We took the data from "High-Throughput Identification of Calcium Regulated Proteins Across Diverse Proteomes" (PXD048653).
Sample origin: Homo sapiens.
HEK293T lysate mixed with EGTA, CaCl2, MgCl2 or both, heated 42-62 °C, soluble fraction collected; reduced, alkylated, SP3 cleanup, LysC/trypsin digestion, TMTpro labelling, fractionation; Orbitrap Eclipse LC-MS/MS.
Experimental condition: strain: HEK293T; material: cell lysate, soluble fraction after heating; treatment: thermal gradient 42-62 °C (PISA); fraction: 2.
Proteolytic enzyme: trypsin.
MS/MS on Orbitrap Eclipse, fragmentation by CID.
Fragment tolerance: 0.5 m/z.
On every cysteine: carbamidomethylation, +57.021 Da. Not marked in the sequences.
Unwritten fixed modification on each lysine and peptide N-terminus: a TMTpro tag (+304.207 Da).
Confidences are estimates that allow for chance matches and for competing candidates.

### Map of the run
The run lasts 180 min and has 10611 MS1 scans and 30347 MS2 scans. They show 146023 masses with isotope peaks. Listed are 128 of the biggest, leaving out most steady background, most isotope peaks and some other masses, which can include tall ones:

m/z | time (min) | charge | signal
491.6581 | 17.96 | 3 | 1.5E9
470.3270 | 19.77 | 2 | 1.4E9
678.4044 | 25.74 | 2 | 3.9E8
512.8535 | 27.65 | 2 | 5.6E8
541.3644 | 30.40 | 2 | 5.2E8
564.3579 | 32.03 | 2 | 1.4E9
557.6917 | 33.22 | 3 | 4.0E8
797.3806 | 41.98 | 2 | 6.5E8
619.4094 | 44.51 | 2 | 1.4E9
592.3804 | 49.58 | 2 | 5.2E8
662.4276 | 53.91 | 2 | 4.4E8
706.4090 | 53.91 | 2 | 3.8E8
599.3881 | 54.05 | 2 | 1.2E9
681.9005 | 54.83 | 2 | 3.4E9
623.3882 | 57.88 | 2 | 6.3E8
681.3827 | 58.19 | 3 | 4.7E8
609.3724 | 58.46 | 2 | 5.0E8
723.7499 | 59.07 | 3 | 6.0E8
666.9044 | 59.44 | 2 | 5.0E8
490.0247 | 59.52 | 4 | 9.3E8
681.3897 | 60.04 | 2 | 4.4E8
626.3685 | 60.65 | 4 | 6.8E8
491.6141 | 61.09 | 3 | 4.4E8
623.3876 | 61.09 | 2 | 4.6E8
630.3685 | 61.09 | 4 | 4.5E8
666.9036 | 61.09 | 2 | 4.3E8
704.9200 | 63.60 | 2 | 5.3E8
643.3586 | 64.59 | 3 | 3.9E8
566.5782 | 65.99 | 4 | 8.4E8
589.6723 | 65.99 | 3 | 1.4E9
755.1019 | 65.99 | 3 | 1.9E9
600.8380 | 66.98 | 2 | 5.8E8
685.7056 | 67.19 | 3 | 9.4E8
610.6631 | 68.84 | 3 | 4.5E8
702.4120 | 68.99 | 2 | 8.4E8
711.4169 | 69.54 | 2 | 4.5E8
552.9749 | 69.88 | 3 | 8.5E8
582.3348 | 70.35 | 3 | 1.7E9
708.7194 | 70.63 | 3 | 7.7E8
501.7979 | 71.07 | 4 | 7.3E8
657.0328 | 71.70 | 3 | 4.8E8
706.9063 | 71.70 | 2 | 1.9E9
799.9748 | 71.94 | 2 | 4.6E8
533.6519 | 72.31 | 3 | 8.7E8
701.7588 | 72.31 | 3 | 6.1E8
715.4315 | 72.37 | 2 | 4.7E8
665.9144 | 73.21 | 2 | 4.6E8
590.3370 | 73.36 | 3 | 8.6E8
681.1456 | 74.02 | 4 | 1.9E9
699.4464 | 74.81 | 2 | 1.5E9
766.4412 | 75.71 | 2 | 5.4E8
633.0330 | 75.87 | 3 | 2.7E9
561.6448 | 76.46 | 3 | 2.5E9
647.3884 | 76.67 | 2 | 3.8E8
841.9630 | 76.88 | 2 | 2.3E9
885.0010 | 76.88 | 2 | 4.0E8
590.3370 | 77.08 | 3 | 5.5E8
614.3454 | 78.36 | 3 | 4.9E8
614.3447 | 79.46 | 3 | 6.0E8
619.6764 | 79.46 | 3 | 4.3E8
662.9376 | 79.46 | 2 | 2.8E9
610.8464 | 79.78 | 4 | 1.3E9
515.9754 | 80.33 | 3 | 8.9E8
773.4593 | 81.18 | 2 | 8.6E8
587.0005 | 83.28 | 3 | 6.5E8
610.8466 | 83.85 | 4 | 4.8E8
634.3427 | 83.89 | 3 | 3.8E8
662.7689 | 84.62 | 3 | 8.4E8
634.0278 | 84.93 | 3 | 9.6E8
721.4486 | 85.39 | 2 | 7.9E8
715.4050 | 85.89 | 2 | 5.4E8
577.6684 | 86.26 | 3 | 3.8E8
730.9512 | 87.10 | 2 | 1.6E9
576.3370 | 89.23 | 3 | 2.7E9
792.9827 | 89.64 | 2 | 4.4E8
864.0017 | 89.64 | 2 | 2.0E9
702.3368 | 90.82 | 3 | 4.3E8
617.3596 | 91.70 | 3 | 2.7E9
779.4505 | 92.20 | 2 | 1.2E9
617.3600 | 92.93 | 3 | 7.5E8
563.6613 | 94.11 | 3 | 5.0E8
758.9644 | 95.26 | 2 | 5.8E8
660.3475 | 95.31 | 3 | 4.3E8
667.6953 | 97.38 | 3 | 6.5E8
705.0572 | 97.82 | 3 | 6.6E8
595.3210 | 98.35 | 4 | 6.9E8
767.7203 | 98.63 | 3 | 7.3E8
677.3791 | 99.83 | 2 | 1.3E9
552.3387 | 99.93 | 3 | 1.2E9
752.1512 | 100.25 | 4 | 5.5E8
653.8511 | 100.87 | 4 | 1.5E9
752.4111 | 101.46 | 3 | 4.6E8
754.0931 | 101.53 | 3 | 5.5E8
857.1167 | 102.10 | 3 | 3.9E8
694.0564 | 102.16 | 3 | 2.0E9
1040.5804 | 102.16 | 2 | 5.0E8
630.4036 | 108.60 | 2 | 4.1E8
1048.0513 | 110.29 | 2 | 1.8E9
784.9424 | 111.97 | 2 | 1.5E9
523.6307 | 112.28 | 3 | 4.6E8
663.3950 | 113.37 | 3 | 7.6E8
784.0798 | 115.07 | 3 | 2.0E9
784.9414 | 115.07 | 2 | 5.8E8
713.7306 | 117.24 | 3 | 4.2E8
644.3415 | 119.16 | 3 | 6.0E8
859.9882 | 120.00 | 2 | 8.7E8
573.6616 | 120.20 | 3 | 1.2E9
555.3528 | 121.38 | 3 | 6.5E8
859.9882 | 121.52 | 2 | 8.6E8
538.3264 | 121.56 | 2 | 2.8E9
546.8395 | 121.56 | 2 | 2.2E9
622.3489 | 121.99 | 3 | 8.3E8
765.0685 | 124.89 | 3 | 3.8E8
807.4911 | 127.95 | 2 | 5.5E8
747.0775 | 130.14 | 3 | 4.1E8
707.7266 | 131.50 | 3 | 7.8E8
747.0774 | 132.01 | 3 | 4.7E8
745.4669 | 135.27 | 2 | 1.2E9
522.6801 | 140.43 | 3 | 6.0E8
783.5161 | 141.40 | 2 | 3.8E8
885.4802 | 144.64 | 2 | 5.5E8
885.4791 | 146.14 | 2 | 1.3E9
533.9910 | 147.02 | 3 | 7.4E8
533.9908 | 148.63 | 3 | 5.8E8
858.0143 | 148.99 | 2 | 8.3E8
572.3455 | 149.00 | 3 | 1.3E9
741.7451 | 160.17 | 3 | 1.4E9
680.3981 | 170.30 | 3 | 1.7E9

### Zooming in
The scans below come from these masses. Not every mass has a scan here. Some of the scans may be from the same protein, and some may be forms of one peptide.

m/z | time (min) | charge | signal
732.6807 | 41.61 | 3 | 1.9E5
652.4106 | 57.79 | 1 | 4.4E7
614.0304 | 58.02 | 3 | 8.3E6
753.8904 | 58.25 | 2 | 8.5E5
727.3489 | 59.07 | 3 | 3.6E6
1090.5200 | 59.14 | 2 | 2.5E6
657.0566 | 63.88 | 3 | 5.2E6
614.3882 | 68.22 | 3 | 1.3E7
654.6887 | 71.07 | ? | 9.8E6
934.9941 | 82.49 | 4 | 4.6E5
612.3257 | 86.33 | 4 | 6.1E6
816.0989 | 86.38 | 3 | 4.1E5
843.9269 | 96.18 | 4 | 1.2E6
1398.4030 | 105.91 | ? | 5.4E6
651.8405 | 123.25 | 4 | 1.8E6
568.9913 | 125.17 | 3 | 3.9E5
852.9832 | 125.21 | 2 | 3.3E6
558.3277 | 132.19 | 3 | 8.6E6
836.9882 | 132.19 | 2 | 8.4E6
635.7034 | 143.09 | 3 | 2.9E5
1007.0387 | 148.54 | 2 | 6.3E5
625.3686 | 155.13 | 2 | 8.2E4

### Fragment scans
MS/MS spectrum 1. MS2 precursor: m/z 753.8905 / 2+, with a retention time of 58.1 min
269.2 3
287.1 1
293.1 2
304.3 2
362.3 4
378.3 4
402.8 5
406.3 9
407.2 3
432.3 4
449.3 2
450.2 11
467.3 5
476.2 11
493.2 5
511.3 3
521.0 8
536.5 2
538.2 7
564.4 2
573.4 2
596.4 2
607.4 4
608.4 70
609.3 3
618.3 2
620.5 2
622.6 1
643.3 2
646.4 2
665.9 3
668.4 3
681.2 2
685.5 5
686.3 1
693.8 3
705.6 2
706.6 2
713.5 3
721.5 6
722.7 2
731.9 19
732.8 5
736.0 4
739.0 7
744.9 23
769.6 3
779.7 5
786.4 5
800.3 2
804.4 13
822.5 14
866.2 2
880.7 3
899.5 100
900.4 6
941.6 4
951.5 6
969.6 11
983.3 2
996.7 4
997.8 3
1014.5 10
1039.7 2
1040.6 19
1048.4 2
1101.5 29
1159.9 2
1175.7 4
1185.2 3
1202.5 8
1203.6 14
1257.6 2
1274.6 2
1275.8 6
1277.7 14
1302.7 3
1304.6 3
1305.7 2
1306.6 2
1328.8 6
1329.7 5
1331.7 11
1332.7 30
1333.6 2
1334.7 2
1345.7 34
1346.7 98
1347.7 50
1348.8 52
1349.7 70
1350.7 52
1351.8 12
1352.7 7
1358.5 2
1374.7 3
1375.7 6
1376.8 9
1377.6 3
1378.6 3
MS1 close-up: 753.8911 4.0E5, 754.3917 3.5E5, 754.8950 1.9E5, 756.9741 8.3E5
Assigned peaks: y2 +ER at 304.3, y3 +Y at 467.3, y4 +A at 538.2, y5 +F at 685.5, y6 +T at 786.4, y7 +L at 899.5, y8 +D at 1014.5, y9 +S at 1101.5, b1 +T at 406.3, b3 +SD at 608.4, b4 +L at 721.5, b5 +T at 822.5, b6 +F at 969.6, b7 +A at 1040.6, b8 +Y at 1203.6, b9 +E at 1332.7, y5-NH3 at 668.4, b5-H2O at 804.4, b6-H2O at 951.5, a1 at 378.3, a8 at 1175.7, y7++ or y3-NH3 at 450.2, precursor-H2O++ at 744.9, b1 M+1 at 407.2, b3 M+1 at 609.3, y5 M+1 at 686.3, y7 M+1 at 900.4, b9 M+1 at 1333.6
Candidate: TSDLTFAYER, very strong

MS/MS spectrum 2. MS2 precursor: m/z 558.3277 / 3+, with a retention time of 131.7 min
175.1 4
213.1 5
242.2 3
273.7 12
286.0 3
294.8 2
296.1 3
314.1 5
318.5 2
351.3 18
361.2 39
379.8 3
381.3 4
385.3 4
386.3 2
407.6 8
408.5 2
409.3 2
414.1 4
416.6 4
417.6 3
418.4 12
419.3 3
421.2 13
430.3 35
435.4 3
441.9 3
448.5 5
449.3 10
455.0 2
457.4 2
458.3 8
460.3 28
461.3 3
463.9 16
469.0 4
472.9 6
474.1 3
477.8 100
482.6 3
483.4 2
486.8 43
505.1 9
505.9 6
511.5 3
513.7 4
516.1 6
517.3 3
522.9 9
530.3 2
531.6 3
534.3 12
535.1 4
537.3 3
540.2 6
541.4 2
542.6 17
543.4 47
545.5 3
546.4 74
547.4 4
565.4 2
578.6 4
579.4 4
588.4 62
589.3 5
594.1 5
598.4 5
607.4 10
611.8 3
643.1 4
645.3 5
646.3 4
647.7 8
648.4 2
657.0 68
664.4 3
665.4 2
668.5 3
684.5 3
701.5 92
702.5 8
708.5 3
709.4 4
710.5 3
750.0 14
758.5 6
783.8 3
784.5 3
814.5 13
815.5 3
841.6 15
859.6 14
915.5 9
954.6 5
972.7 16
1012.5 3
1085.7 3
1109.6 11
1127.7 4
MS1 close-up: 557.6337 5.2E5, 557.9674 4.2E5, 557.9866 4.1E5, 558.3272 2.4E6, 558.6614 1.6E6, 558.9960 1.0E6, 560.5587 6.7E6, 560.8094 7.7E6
Assigned peaks: y1 +R at 175.1, y2 +W at 361.2, y3 +V at 460.3, y4 +Q at 588.4, y5 +I at 701.5, y5++ at 351.3, y6 +I at 814.5, y7 +T at 915.5, y7++ at 458.3, y9 +PD at 1127.7, b1 +I at 418.4, b2 +Q at 546.4, b2++ at 273.7, b4 +PD at 758.5, b5 +T at 859.6, b5++ at 430.3, b6 +I at 972.7, b6++ at 486.8, b7 +I at 1085.7, b7++ at 543.4, b8++ +Q at 607.4, b9++ +V at 657.0, b10++ +W at 750.0, y7-H2O++ at 449.3, y9-H2O at 1109.6, b5-H2O at 841.6, b5-H2O++ at 421.2, b6-H2O++ at 477.8, b7-H2O++ at 534.3, b1 M+1 at 419.3, y3 M+1 at 461.3, b2 M+1 at 547.4, y4 M+1 at 589.3, y5 M+1 at 702.5, y6 M+1 at 815.5
Candidate: IQPDTIIQVWR, very strong

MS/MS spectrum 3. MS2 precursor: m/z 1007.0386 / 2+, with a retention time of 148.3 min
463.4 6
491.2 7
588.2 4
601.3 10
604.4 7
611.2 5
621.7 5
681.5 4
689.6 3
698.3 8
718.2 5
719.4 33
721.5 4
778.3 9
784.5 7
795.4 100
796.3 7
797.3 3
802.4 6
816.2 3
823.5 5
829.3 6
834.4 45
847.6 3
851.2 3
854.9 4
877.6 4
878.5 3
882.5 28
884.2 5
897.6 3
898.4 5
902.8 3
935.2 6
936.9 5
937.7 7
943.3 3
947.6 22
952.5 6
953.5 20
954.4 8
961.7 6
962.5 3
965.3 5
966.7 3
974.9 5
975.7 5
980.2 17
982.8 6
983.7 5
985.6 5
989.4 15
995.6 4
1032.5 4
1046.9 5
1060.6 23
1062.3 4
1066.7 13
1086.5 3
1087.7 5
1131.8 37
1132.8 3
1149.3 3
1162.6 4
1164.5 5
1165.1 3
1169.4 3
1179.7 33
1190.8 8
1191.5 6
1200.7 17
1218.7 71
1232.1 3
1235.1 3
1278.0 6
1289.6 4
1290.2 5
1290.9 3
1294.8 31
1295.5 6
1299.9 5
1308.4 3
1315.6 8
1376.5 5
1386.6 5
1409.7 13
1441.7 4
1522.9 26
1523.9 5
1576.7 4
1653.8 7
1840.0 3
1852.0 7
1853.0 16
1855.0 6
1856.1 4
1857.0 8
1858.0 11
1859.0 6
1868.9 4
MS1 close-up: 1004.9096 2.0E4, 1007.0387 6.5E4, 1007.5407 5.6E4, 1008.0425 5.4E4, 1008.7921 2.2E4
Assigned peaks: y7 at 601.3, y8 +P at 698.3, y9 +P at 795.4, y10 +S at 882.5, y11 +A at 953.5, y12 +L at 1066.7, y13 +L at 1179.7, y14 +D at 1294.8, y15 +D at 1409.7, y16 +L at 1522.9, b1 +W at 491.2, b2 +L at 604.4, b3 +D at 719.4, b4 +D at 834.4, b5 +L at 947.6, b6 +L at 1060.6, b7 +A at 1131.8, b8 +S at 1218.7, b9 +P at 1315.6, b13 at 1653.8, y13-NH3 at 1162.6, b8-H2O at 1200.7, a1 at 463.4, a8 at 1190.8, y9 M+1 at 796.3, y11 M+1 at 954.4, b7 M+1 at 1132.8, y16 M+1 at 1523.9
Candidate: WLDDLLASPPPSGGGAR, very strong

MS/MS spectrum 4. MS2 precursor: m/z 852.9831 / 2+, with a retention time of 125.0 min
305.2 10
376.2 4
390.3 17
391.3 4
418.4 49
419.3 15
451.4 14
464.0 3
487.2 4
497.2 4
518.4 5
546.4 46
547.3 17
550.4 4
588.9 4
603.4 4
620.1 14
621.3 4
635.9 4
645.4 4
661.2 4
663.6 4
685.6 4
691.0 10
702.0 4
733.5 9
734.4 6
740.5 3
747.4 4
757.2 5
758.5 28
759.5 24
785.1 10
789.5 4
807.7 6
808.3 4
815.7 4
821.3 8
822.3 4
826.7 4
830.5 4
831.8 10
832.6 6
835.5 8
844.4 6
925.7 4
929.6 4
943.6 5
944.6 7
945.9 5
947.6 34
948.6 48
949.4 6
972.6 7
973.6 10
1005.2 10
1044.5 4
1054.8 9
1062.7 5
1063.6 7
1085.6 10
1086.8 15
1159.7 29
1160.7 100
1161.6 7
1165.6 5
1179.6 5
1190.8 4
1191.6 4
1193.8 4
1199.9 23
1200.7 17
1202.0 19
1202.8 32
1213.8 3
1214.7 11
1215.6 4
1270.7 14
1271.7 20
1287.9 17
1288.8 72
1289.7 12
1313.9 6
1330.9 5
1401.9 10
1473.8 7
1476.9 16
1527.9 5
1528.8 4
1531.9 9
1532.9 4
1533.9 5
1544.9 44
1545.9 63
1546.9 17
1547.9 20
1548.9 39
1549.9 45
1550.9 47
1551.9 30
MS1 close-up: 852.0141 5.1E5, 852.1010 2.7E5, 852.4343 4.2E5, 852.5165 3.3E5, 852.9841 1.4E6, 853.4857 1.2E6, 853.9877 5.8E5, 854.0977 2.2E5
Compared with scan 2, the neutral mass is about 31.99 Da heavier. The peaks in common include scan 2's b1, b2, b4, b6 and b7. Moved by the same mass: that scan's y5 to 733.5, y7 to 947.6, y9 to 1159.7.
Assigned peaks: y5 at 733.5, y7 +TI at 947.6, y8 +D at 1062.7, y9 +P at 1159.7, y10 +Q at 1287.9, b1 +I at 418.4, b2 +Q at 546.4, b4 +PD at 758.5, b6 +TI at 972.6, b7 +I at 1085.6, b8 +Q at 1213.8, y2-NH3 at 376.2, y4-NH3 at 603.4, y7-H2O at 929.6, y8-H2O at 1044.5, y10-NH3 at 1270.7, b4-H2O at 740.5, a1 at 390.3, a2 at 518.4, b1 M+1 at 419.3, b2 M+1 at 547.3
Candidate: IQPDTIIQVW[Dioxidation]R, strong

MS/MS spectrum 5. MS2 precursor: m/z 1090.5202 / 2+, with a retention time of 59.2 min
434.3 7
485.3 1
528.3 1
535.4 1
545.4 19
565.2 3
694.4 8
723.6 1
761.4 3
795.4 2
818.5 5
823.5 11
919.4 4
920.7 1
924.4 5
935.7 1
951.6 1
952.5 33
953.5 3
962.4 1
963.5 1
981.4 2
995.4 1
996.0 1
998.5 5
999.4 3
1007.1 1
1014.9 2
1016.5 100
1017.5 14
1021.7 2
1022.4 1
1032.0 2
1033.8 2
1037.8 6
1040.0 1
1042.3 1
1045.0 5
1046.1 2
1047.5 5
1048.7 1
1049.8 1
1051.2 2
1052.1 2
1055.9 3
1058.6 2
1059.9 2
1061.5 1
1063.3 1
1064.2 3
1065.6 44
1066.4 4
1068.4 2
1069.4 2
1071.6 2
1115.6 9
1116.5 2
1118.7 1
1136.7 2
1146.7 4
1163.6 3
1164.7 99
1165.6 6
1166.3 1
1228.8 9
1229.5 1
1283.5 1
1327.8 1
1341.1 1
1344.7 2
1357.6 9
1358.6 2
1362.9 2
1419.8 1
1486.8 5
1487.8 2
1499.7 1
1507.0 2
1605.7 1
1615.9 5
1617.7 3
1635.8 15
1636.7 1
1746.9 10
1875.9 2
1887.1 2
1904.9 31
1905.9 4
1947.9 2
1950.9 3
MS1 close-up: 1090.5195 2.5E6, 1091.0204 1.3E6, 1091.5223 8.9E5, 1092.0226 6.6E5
Assigned peaks: y5 at 545.4, y7 +SE at 761.4, y8 +G at 818.5, y9 +T at 919.4, y10 +P at 1016.5, y11 +V at 1115.6, y12 +L at 1228.8, y13 +E at 1357.6, y14 +E at 1486.8, y15 +E at 1615.9, y16 +M at 1746.9, b1 +E at 434.3, b2 +M at 565.2, b3 +E at 694.4, b4 +E at 823.5, b5 +E at 952.5, b6 +L at 1065.6, b7 +V at 1164.7, b10 +PTG at 1419.8, b12 +SE at 1635.8, b15 +PGD at 1904.9, y10-H2O at 998.5, b6-H2O at 1047.5, b7-H2O at 1146.7, b12-H2O at 1617.7, b15-H2O at 1887.1, a5 at 924.4, a7 at 1136.7, b5 M+1 at 953.5, y10 M+1 at 1017.5, b6-H2O M+1 at 1048.7, b6 M+1 at 1066.4, y11 M+1 at 1116.5, b7 M+1 at 1165.6, y13 M+1 at 1358.6, y14 M+1 at 1487.8, b12 M+1 at 1636.7, b15 M+1 at 1905.9
Candidate: EMEEELVPTGSEPGDTR, very strong

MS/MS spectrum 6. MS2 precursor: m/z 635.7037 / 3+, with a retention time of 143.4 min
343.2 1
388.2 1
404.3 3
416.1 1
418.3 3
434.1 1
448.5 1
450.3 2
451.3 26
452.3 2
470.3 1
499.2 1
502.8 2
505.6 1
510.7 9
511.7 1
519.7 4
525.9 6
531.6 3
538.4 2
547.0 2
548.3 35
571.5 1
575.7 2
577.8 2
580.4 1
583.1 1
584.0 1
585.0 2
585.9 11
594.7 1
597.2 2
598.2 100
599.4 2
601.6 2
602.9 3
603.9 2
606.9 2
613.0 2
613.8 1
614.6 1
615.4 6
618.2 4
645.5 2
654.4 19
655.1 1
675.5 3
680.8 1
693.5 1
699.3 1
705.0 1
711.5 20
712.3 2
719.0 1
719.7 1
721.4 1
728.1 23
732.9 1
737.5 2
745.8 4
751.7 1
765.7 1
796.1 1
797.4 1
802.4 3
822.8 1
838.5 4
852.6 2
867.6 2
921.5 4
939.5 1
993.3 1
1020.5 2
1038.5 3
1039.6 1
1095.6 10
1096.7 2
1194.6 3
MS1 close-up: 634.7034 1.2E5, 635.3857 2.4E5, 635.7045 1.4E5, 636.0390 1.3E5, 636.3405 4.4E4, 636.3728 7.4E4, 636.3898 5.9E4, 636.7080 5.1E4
Assigned peaks: y1 +K at 451.3, y3 +IF at 711.5, y5 +GV at 867.6, b1 +V at 404.3, b7 at 1038.5, b7++ at 519.7, b8 +G at 1095.6, b8++ at 548.3, b9 +V at 1194.6, b10++ +I at 654.4, b11++ +F at 728.1, b6-H2O at 921.5, b7-H2O++ at 510.7, b10-H2O++ at 645.5, y2 or b9++ at 598.2, y1 M+1 at 452.3, y3 M+1 at 712.3, b7 M+1 at 1039.6, b8 M+1 at 1096.7
Candidate: VFGEDSVGVIFK, very strong

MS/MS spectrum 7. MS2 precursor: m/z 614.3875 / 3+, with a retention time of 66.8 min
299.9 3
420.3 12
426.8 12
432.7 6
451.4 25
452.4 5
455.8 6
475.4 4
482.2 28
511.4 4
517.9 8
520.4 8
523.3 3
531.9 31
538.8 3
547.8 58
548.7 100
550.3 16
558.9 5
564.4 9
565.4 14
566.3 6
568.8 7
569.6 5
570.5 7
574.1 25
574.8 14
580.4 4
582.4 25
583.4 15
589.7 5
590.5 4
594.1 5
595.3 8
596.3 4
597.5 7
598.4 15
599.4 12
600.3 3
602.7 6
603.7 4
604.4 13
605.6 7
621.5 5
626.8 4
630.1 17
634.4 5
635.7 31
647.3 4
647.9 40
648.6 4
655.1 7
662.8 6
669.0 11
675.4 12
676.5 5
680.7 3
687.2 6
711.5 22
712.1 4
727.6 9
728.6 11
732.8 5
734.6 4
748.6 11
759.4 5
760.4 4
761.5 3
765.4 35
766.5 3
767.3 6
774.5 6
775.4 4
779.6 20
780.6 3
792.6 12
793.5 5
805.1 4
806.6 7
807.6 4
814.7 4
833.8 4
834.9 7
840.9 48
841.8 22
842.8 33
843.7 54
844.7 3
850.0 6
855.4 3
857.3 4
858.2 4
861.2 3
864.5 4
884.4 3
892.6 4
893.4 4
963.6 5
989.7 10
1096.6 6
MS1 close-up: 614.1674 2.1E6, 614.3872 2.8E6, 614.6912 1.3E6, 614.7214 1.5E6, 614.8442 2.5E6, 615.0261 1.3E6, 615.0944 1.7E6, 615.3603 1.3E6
Assigned peaks: y7 at 779.6, y8 +L at 892.6, y9 +P at 989.7, y10++ +K at 711.5, b1 +D at 420.3, b2++ +K at 426.8, b4++ +PL at 531.9, b6++ +PV at 630.1, y7 M+1 at 780.6
Candidate: DKPLPVPPTLR, moderate

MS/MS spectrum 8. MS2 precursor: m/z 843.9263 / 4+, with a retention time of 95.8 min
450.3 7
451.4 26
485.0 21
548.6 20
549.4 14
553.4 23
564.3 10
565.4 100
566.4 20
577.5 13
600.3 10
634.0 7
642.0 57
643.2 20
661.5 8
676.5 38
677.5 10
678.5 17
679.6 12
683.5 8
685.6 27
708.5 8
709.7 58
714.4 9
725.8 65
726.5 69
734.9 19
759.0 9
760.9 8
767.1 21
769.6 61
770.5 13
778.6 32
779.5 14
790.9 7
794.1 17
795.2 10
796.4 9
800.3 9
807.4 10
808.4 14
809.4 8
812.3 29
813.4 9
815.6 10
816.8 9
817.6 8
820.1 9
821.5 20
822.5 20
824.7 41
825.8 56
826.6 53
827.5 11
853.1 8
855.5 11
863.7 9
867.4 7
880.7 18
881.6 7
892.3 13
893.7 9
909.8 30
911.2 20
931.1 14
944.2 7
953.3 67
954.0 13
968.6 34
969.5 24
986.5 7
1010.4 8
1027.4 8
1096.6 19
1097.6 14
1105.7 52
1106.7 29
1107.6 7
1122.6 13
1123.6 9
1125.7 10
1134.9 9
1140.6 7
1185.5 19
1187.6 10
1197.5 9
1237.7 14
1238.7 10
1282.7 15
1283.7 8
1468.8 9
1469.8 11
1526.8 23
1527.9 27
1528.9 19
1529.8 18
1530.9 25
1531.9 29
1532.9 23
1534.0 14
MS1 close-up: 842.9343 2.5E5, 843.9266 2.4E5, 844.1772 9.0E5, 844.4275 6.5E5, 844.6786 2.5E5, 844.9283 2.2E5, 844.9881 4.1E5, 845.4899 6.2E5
Assigned peaks: y1 +K at 451.4, y2 +N at 565.4, y3 +I at 678.5, y5 +TT at 880.7, y7 +PQ at 1105.7, y7++ at 553.4, y10++ +PSQ at 709.7, y11 +D at 1532.9, y11++ at 767.1, y12++ +D at 824.7, y13++ +G at 853.1, y14++ +L at 909.8, y15++ +S at 953.3, b3 +CFN at 726.5, b4 +E at 855.5, b5 +I at 968.6, b6 +Q at 1096.6, b8 +GE at 1282.7, b8++ at 642.0, b10 +SV at 1468.8, b11++ +S at 778.6, y15-H2O++ at 944.2, b13++ or y5-NH3 at 863.7, b18-H2O++ or a7 at 1125.7, y2 M+1 at 566.4, y5 M+1 at 881.6, b5 M+1 at 969.5, b6 M+1 at 1097.6, y7 M+1 at 1106.7, b8 M+1 at 1283.7, b10 M+1 at 1469.8, y11 M+1 at 1534.0
Candidate: CFNEIQGESVSLGDDPSQPQTTINK, very strong

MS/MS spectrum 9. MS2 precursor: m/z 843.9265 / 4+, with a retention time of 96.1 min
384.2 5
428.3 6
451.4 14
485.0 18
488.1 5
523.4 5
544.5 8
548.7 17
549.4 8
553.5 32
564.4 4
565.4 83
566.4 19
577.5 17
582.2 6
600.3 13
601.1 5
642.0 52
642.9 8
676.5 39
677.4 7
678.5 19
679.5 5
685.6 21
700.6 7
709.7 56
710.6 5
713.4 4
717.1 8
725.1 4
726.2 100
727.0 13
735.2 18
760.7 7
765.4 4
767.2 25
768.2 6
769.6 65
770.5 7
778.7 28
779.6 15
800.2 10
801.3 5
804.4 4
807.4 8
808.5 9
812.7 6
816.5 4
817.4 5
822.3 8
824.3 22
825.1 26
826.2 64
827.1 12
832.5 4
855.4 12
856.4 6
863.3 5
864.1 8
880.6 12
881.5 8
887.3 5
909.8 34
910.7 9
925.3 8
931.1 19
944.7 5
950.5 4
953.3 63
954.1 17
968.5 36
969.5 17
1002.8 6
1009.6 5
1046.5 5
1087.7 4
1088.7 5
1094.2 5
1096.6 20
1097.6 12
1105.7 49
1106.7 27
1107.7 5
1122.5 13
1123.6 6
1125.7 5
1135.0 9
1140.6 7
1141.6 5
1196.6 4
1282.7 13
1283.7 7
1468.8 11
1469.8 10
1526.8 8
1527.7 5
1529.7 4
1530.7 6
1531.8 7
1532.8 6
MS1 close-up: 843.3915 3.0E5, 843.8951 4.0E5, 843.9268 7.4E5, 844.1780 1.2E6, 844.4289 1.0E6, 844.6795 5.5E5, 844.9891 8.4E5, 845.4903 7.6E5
The same precursor as scan 8 and at about the same time. Recurring here: scan 8's y5, y7, y7++, y10++, y11++, y12++, y14++ and y15++.
Assigned peaks: y1 +K at 451.4, y2 +N at 565.4, y3 +I at 678.5, y5 +TT at 880.6, y7 +PQ at 1105.7, y7++ at 553.5, y10++ +PSQ at 709.7, y11++ +D at 767.2, y12++ +D at 824.3, y14++ +LG at 909.8, y15++ +S at 953.3, y16++ +V at 1002.8, b4 at 855.4, b5 +I at 968.5, b5++ at 485.0, b6 +Q at 1096.6, b7++ +G at 577.5, b8 +E at 1282.7, b8++ at 642.0, b9++ +S at 685.6, b10 +V at 1468.8, y7-H2O at 1087.7, y7-NH3 at 1088.7, b5-H2O at 950.5, b12-H2O++ at 826.2, y2 M+1 at 566.4, y3 M+1 at 679.5, b4 M+1 at 856.4, y5 M+1 at 881.5, b5 M+1 at 969.5, b6 M+1 at 1097.6, y7 M+1 at 1106.7, b8 M+1 at 1283.7, b10 M+1 at 1469.8
Candidate: CFNEIQGESVSLGDDPSQPQTTINK, very strong

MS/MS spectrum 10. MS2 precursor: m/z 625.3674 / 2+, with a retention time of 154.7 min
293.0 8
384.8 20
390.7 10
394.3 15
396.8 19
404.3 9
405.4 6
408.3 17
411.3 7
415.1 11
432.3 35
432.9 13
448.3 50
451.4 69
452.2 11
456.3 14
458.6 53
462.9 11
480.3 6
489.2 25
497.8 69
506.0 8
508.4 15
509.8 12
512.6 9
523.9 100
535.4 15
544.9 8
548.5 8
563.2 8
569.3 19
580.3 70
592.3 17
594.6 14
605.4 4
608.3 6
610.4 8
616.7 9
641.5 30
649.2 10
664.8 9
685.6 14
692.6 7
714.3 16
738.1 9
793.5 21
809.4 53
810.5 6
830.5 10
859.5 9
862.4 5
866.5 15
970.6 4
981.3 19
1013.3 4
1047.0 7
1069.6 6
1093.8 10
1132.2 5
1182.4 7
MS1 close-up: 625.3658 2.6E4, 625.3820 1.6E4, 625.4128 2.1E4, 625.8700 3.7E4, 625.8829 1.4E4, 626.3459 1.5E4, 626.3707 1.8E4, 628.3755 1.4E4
Assigned peaks: none
Candidate: no reliable match

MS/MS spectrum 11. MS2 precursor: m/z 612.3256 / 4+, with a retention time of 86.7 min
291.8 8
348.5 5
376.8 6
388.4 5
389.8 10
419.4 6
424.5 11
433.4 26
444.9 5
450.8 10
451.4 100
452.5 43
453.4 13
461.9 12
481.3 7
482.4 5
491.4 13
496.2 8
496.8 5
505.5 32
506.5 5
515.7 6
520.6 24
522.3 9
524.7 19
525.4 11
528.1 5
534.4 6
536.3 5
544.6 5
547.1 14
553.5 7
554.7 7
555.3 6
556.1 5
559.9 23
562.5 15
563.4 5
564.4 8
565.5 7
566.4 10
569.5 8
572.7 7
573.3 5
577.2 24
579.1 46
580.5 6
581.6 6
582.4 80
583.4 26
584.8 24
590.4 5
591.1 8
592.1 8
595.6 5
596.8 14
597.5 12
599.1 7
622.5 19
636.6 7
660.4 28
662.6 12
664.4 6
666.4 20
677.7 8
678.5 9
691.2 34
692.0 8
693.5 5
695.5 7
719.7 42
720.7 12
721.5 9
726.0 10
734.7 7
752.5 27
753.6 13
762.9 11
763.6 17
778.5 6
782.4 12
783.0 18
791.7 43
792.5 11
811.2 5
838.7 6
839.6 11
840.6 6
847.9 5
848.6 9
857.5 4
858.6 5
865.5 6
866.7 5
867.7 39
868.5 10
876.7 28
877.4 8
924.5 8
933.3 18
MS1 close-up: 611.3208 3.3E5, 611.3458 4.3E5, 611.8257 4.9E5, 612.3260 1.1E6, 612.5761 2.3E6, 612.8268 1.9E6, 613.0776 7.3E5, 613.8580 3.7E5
Assigned peaks: y1 +K at 451.4, y2 +M at 582.4, y3 +L at 695.5, y4 +G at 752.5, y8++ at 547.1, y11++ +SGS at 662.6, y12++ +G at 691.2, y13++ +G at 719.7, y14++ +S at 762.9, b3 +SSG at 536.3, b5 +AG at 664.4, b7 +GG at 778.5, b10++ +SGS at 505.5, b12++ +GG at 562.5, b20++ at 876.7, b21++ +L at 933.3, y2-H2O at 564.4, b20-H2O++ at 867.7, y15++ or b18++ at 791.7, y2 M+1 at 583.4, y4 M+1 at 753.6
Candidate: SSGAGGGSGSGGSGSGGLIGLMK, very strong

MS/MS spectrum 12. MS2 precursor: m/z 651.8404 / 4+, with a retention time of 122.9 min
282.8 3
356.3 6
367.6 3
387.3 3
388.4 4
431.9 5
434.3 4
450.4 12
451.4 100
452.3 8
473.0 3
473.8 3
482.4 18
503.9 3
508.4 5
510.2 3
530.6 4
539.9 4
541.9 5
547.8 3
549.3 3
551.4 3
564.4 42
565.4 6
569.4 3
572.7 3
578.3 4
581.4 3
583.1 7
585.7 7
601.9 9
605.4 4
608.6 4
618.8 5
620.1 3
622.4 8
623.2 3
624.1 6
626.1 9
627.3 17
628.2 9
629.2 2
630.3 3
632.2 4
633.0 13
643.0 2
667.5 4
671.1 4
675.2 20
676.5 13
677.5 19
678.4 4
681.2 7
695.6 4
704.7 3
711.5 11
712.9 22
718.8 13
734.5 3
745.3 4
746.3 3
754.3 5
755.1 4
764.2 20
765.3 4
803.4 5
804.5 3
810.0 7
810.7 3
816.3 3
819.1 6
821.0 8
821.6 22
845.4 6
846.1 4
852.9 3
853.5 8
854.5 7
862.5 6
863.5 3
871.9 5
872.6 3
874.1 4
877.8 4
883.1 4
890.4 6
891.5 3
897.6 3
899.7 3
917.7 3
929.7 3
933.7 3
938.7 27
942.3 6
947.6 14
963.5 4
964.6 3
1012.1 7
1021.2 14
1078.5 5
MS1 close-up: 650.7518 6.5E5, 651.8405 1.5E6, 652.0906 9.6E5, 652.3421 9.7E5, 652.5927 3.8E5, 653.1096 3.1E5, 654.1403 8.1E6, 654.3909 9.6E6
Assigned peaks: y1 +K at 451.4, y2 +L at 564.4, y3 +F at 711.5, y5 +GE at 897.6, y9++ at 627.3, y11++ +WS at 764.2, y12++ +D at 821.6, b3 +ESG at 578.3, b4 +V at 677.5, b5 +G at 734.5, b6 +Q at 862.5, b7 +T at 963.5, b7++ at 482.4, b8 +D at 1078.5, b9++ +W at 633.0, b10++ +S at 676.5, b16++ at 947.6, b17++ +F at 1021.2, b16-H2O++ at 938.7, y1 M+1 at 452.3, y2 M+1 at 565.4, b4 M+1 at 678.4, b6 M+1 at 863.5
Candidate: ESGVGQTDWSGVEAGEFLK, very strong

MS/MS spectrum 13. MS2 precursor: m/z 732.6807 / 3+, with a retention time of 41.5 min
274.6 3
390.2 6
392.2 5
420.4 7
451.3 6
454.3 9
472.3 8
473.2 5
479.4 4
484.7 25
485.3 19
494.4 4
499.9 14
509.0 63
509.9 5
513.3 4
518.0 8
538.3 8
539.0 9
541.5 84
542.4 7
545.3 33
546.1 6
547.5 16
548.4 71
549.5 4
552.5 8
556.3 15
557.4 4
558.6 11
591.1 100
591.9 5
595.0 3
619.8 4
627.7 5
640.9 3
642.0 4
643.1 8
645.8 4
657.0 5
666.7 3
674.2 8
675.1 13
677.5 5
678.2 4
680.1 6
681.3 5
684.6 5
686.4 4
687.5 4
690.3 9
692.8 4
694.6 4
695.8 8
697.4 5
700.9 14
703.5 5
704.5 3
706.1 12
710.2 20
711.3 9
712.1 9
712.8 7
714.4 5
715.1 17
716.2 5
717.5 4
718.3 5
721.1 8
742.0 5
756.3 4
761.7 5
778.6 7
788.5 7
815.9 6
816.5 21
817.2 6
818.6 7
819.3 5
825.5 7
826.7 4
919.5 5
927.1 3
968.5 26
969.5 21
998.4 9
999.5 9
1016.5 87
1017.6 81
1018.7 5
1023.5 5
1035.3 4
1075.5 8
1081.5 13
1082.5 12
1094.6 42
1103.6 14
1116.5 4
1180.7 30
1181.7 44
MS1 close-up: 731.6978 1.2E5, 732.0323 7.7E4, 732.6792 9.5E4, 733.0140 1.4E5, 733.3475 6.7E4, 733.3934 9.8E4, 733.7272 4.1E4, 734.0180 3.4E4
Relative to scan 5, the neutral mass is about 15.99 Da heavier. The peaks in common include scan 5's y5, y9 and y10. Moved by the same mass: scan 5's b5 to 968.5, b6 to 1081.5, b7 to 1180.7.
Assigned peaks: y5 at 545.3, y9 at 919.5, y10 +P at 1016.5, y10++ at 509.0, y11++ +V at 558.6, b5 at 968.5, b6 +L at 1081.5, b6++ at 541.5, b7 +V at 1180.7, b7++ at 591.1, b9++ +PT at 690.3, y10-H2O at 998.4, y10-H2O++ at 499.9, y5 M+1 at 546.1
Candidate: EM[Oxidation]EEELVPTGSEPGDTR, very strong

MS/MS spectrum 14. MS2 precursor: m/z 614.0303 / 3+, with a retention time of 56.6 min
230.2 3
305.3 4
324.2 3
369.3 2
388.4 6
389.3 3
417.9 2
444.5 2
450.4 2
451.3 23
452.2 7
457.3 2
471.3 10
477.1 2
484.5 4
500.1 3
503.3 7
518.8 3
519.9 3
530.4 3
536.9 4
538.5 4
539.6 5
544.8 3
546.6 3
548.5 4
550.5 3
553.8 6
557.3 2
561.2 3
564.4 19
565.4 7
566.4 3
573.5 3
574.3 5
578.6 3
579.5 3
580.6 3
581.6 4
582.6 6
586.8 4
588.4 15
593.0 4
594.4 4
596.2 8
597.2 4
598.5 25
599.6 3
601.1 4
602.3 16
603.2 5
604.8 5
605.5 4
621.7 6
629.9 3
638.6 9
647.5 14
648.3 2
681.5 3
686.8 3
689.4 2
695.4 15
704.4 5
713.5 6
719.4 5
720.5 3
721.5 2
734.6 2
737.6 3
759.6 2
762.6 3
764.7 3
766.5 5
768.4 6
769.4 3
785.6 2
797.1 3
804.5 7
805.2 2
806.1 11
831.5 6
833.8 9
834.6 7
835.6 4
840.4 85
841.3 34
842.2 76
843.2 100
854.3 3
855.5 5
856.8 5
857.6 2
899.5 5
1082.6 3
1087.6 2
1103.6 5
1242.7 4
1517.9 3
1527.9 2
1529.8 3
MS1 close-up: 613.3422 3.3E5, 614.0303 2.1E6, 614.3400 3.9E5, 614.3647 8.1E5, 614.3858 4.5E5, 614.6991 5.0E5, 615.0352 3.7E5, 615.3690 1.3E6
Assigned peaks: y1 +K at 451.3, y2 +F at 598.5, y3 +D at 713.5, y4 +E at 842.2, y5 +G at 899.5, y5++ at 450.4, y7 +GF at 1103.6, b1 +K at 737.6, b3++ +GF at 471.3, b5++ +GE at 564.4, b6 +D at 1242.7, a2 at 766.5, b7++ or y3-H2O at 695.4, y1 M+1 at 452.2, y2 M+1 at 599.6
Candidate: KGFGEDFK, very strong

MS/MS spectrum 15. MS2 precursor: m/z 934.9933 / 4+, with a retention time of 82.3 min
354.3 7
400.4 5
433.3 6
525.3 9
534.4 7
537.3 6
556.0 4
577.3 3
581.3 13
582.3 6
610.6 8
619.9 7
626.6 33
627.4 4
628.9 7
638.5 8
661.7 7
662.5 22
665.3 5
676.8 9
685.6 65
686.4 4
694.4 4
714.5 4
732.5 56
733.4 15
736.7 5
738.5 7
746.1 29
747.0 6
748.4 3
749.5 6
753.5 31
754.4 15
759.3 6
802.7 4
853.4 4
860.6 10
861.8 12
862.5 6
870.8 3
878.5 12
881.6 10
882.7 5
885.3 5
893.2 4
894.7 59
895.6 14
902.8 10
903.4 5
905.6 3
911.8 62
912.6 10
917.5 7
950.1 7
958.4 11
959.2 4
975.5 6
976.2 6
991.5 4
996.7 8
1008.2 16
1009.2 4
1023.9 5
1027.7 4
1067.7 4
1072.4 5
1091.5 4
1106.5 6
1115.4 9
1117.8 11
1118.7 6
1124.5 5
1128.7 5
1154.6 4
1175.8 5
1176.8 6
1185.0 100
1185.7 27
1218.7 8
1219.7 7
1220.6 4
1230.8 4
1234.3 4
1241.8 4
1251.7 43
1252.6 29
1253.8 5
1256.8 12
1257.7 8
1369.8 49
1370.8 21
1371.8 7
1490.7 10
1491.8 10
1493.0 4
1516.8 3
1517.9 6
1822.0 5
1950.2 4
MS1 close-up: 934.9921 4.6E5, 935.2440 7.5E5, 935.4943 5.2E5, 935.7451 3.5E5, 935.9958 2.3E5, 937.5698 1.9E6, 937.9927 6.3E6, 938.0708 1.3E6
Assigned peaks: y3 +QPR at 400.4, y6 +PQQ at 753.5, y7 +Q at 881.6, y8 +D at 996.7, y10 +SA at 1154.6, y11 +P at 1251.7, y11++ at 626.6, y14 +PAA at 1490.7, y14++ at 746.1, y17++ +PSL at 894.7, y18++ +Q at 958.4, y19++ +V at 1008.2, y22++ +PQQ at 1185.0, b1 +Q at 433.3, b4 +TPT at 732.5, b7 +PPT at 1027.7, b8 +T at 1128.7, b9 +Q at 1256.8, b10 +L at 1369.8, b10++ at 685.6, b14 at 1822.0, b14++ at 911.8, b15 +Q at 1950.2, b26++ at 1493.0, y5-H2O at 638.5, b4-H2O at 714.5, b18-H2O++ at 1115.4, b4 M+1 at 733.4, y6 M+1 at 754.4, y7 M+1 at 882.7, y11 M+1 at 1252.6, b9 M+1 at 1257.7, b10 M+1 at 1370.8, y14 M+1 at 1491.8
Candidate: QTPTPPTTQLPQQVQPSLPAAPSADQPQQQPR, very strong

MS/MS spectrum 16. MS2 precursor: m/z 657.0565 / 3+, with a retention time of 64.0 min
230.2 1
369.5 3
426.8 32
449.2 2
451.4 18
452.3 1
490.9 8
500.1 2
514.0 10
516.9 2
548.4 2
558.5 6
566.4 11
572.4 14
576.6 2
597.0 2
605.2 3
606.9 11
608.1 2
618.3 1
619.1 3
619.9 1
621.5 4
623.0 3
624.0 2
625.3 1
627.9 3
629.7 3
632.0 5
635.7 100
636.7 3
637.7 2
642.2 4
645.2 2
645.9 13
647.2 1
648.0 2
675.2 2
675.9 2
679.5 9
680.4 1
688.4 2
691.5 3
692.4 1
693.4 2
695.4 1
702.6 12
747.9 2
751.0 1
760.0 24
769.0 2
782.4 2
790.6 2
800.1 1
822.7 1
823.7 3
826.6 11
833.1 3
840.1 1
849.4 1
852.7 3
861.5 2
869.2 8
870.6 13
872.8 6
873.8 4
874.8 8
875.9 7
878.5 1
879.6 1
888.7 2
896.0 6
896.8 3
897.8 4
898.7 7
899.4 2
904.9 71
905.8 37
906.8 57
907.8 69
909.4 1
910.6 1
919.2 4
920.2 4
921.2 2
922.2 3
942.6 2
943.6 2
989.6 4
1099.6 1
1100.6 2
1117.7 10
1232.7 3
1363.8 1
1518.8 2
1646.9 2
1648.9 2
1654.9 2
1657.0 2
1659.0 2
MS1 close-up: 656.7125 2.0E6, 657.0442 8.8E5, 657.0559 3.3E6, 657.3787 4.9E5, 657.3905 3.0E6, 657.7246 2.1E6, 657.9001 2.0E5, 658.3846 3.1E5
Assigned peaks: y1 +K at 451.4, y2 +D at 566.4, y3 +L at 679.5, y4 +F at 826.6, y5 +Y at 989.6, y6 +Q at 1117.7, y7 +D at 1232.7, b1++ +K at 369.5, b2 +D at 852.7, b2++ at 426.8, b3++ +Q at 490.9, b4++ +Y at 572.4, b5++ +F at 645.9, b6++ +L at 702.6, b7++ +D at 760.0, y2-H2O at 548.4, y6-NH3 at 1100.6, y1 M+1 at 452.3, y3 M+1 at 680.4
Candidate: KDQYFLDK, very strong

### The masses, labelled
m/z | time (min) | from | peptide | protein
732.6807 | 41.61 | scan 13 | EM[Oxidation]EEELVPTGSEPGDTR | TNKS1BP1
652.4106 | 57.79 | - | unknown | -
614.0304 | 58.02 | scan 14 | KGFGEDFK | HEXA
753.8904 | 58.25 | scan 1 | TSDLTFAYER | HEXA
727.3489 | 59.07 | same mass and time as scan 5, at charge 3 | EMEEELVPTGSEPGDTR | TNKS1BP1
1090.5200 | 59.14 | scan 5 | EMEEELVPTGSEPGDTR | TNKS1BP1
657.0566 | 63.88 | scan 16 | KDQYFLDK | SMC3
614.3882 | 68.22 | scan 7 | DKPLPVPPTLR (uncertain) | CBL, if the peptide is right
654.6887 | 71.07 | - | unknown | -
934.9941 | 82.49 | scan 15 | QTPTPPTTQLPQQVQPSLPAAPSADQPQQQPR | EP300
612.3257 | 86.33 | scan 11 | SSGAGGGSGSGGSGSGGLIGLMK | CBL
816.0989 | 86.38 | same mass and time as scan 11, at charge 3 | SSGAGGGSGSGGSGSGGLIGLMK | CBL
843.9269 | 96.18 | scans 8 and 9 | CFNEIQGESVSLGDDPSQPQTTINK | EP300
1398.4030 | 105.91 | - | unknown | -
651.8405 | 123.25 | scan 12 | ESGVGQTDWSGVEAGEFLK | TNKS1BP1
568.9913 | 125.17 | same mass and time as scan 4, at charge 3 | IQPDTIIQVW[Dioxidation]R | HEXA
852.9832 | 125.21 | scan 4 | IQPDTIIQVW[Dioxidation]R | HEXA
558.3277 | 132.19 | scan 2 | IQPDTIIQVWR | HEXA
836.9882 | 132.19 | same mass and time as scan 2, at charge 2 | IQPDTIIQVWR | HEXA
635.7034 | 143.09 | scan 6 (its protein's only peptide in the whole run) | VFGEDSVGVIFK | PIK3CB (rests on one peptide)
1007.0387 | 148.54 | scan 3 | WLDDLLASPPPSGGGAR | TNKS1BP1
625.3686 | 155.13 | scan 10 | unknown | -

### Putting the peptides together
- Scans 1, 2, 4 and 14: 3 peptides of Beta-hexosaminidase subunit alpha (HEXA, P06865). These scans cover residues 342-349, 383-393 and 490-499 of its 529 residues.
- Scans 3, 5, 12 and 13: 3 peptides of 182 kDa tankyrase-1-binding protein (TNKS1BP1, Q9C0C2). These scans cover residues 19-35, 684-700 and 1252-1270 of its 1729 residues.
- Scans 8, 9 and 15: 2 peptides of Histone acetyltransferase p300 (EP300, Q09472). These scans cover residues 884-915 and 1204-1228 of its 2414 residues.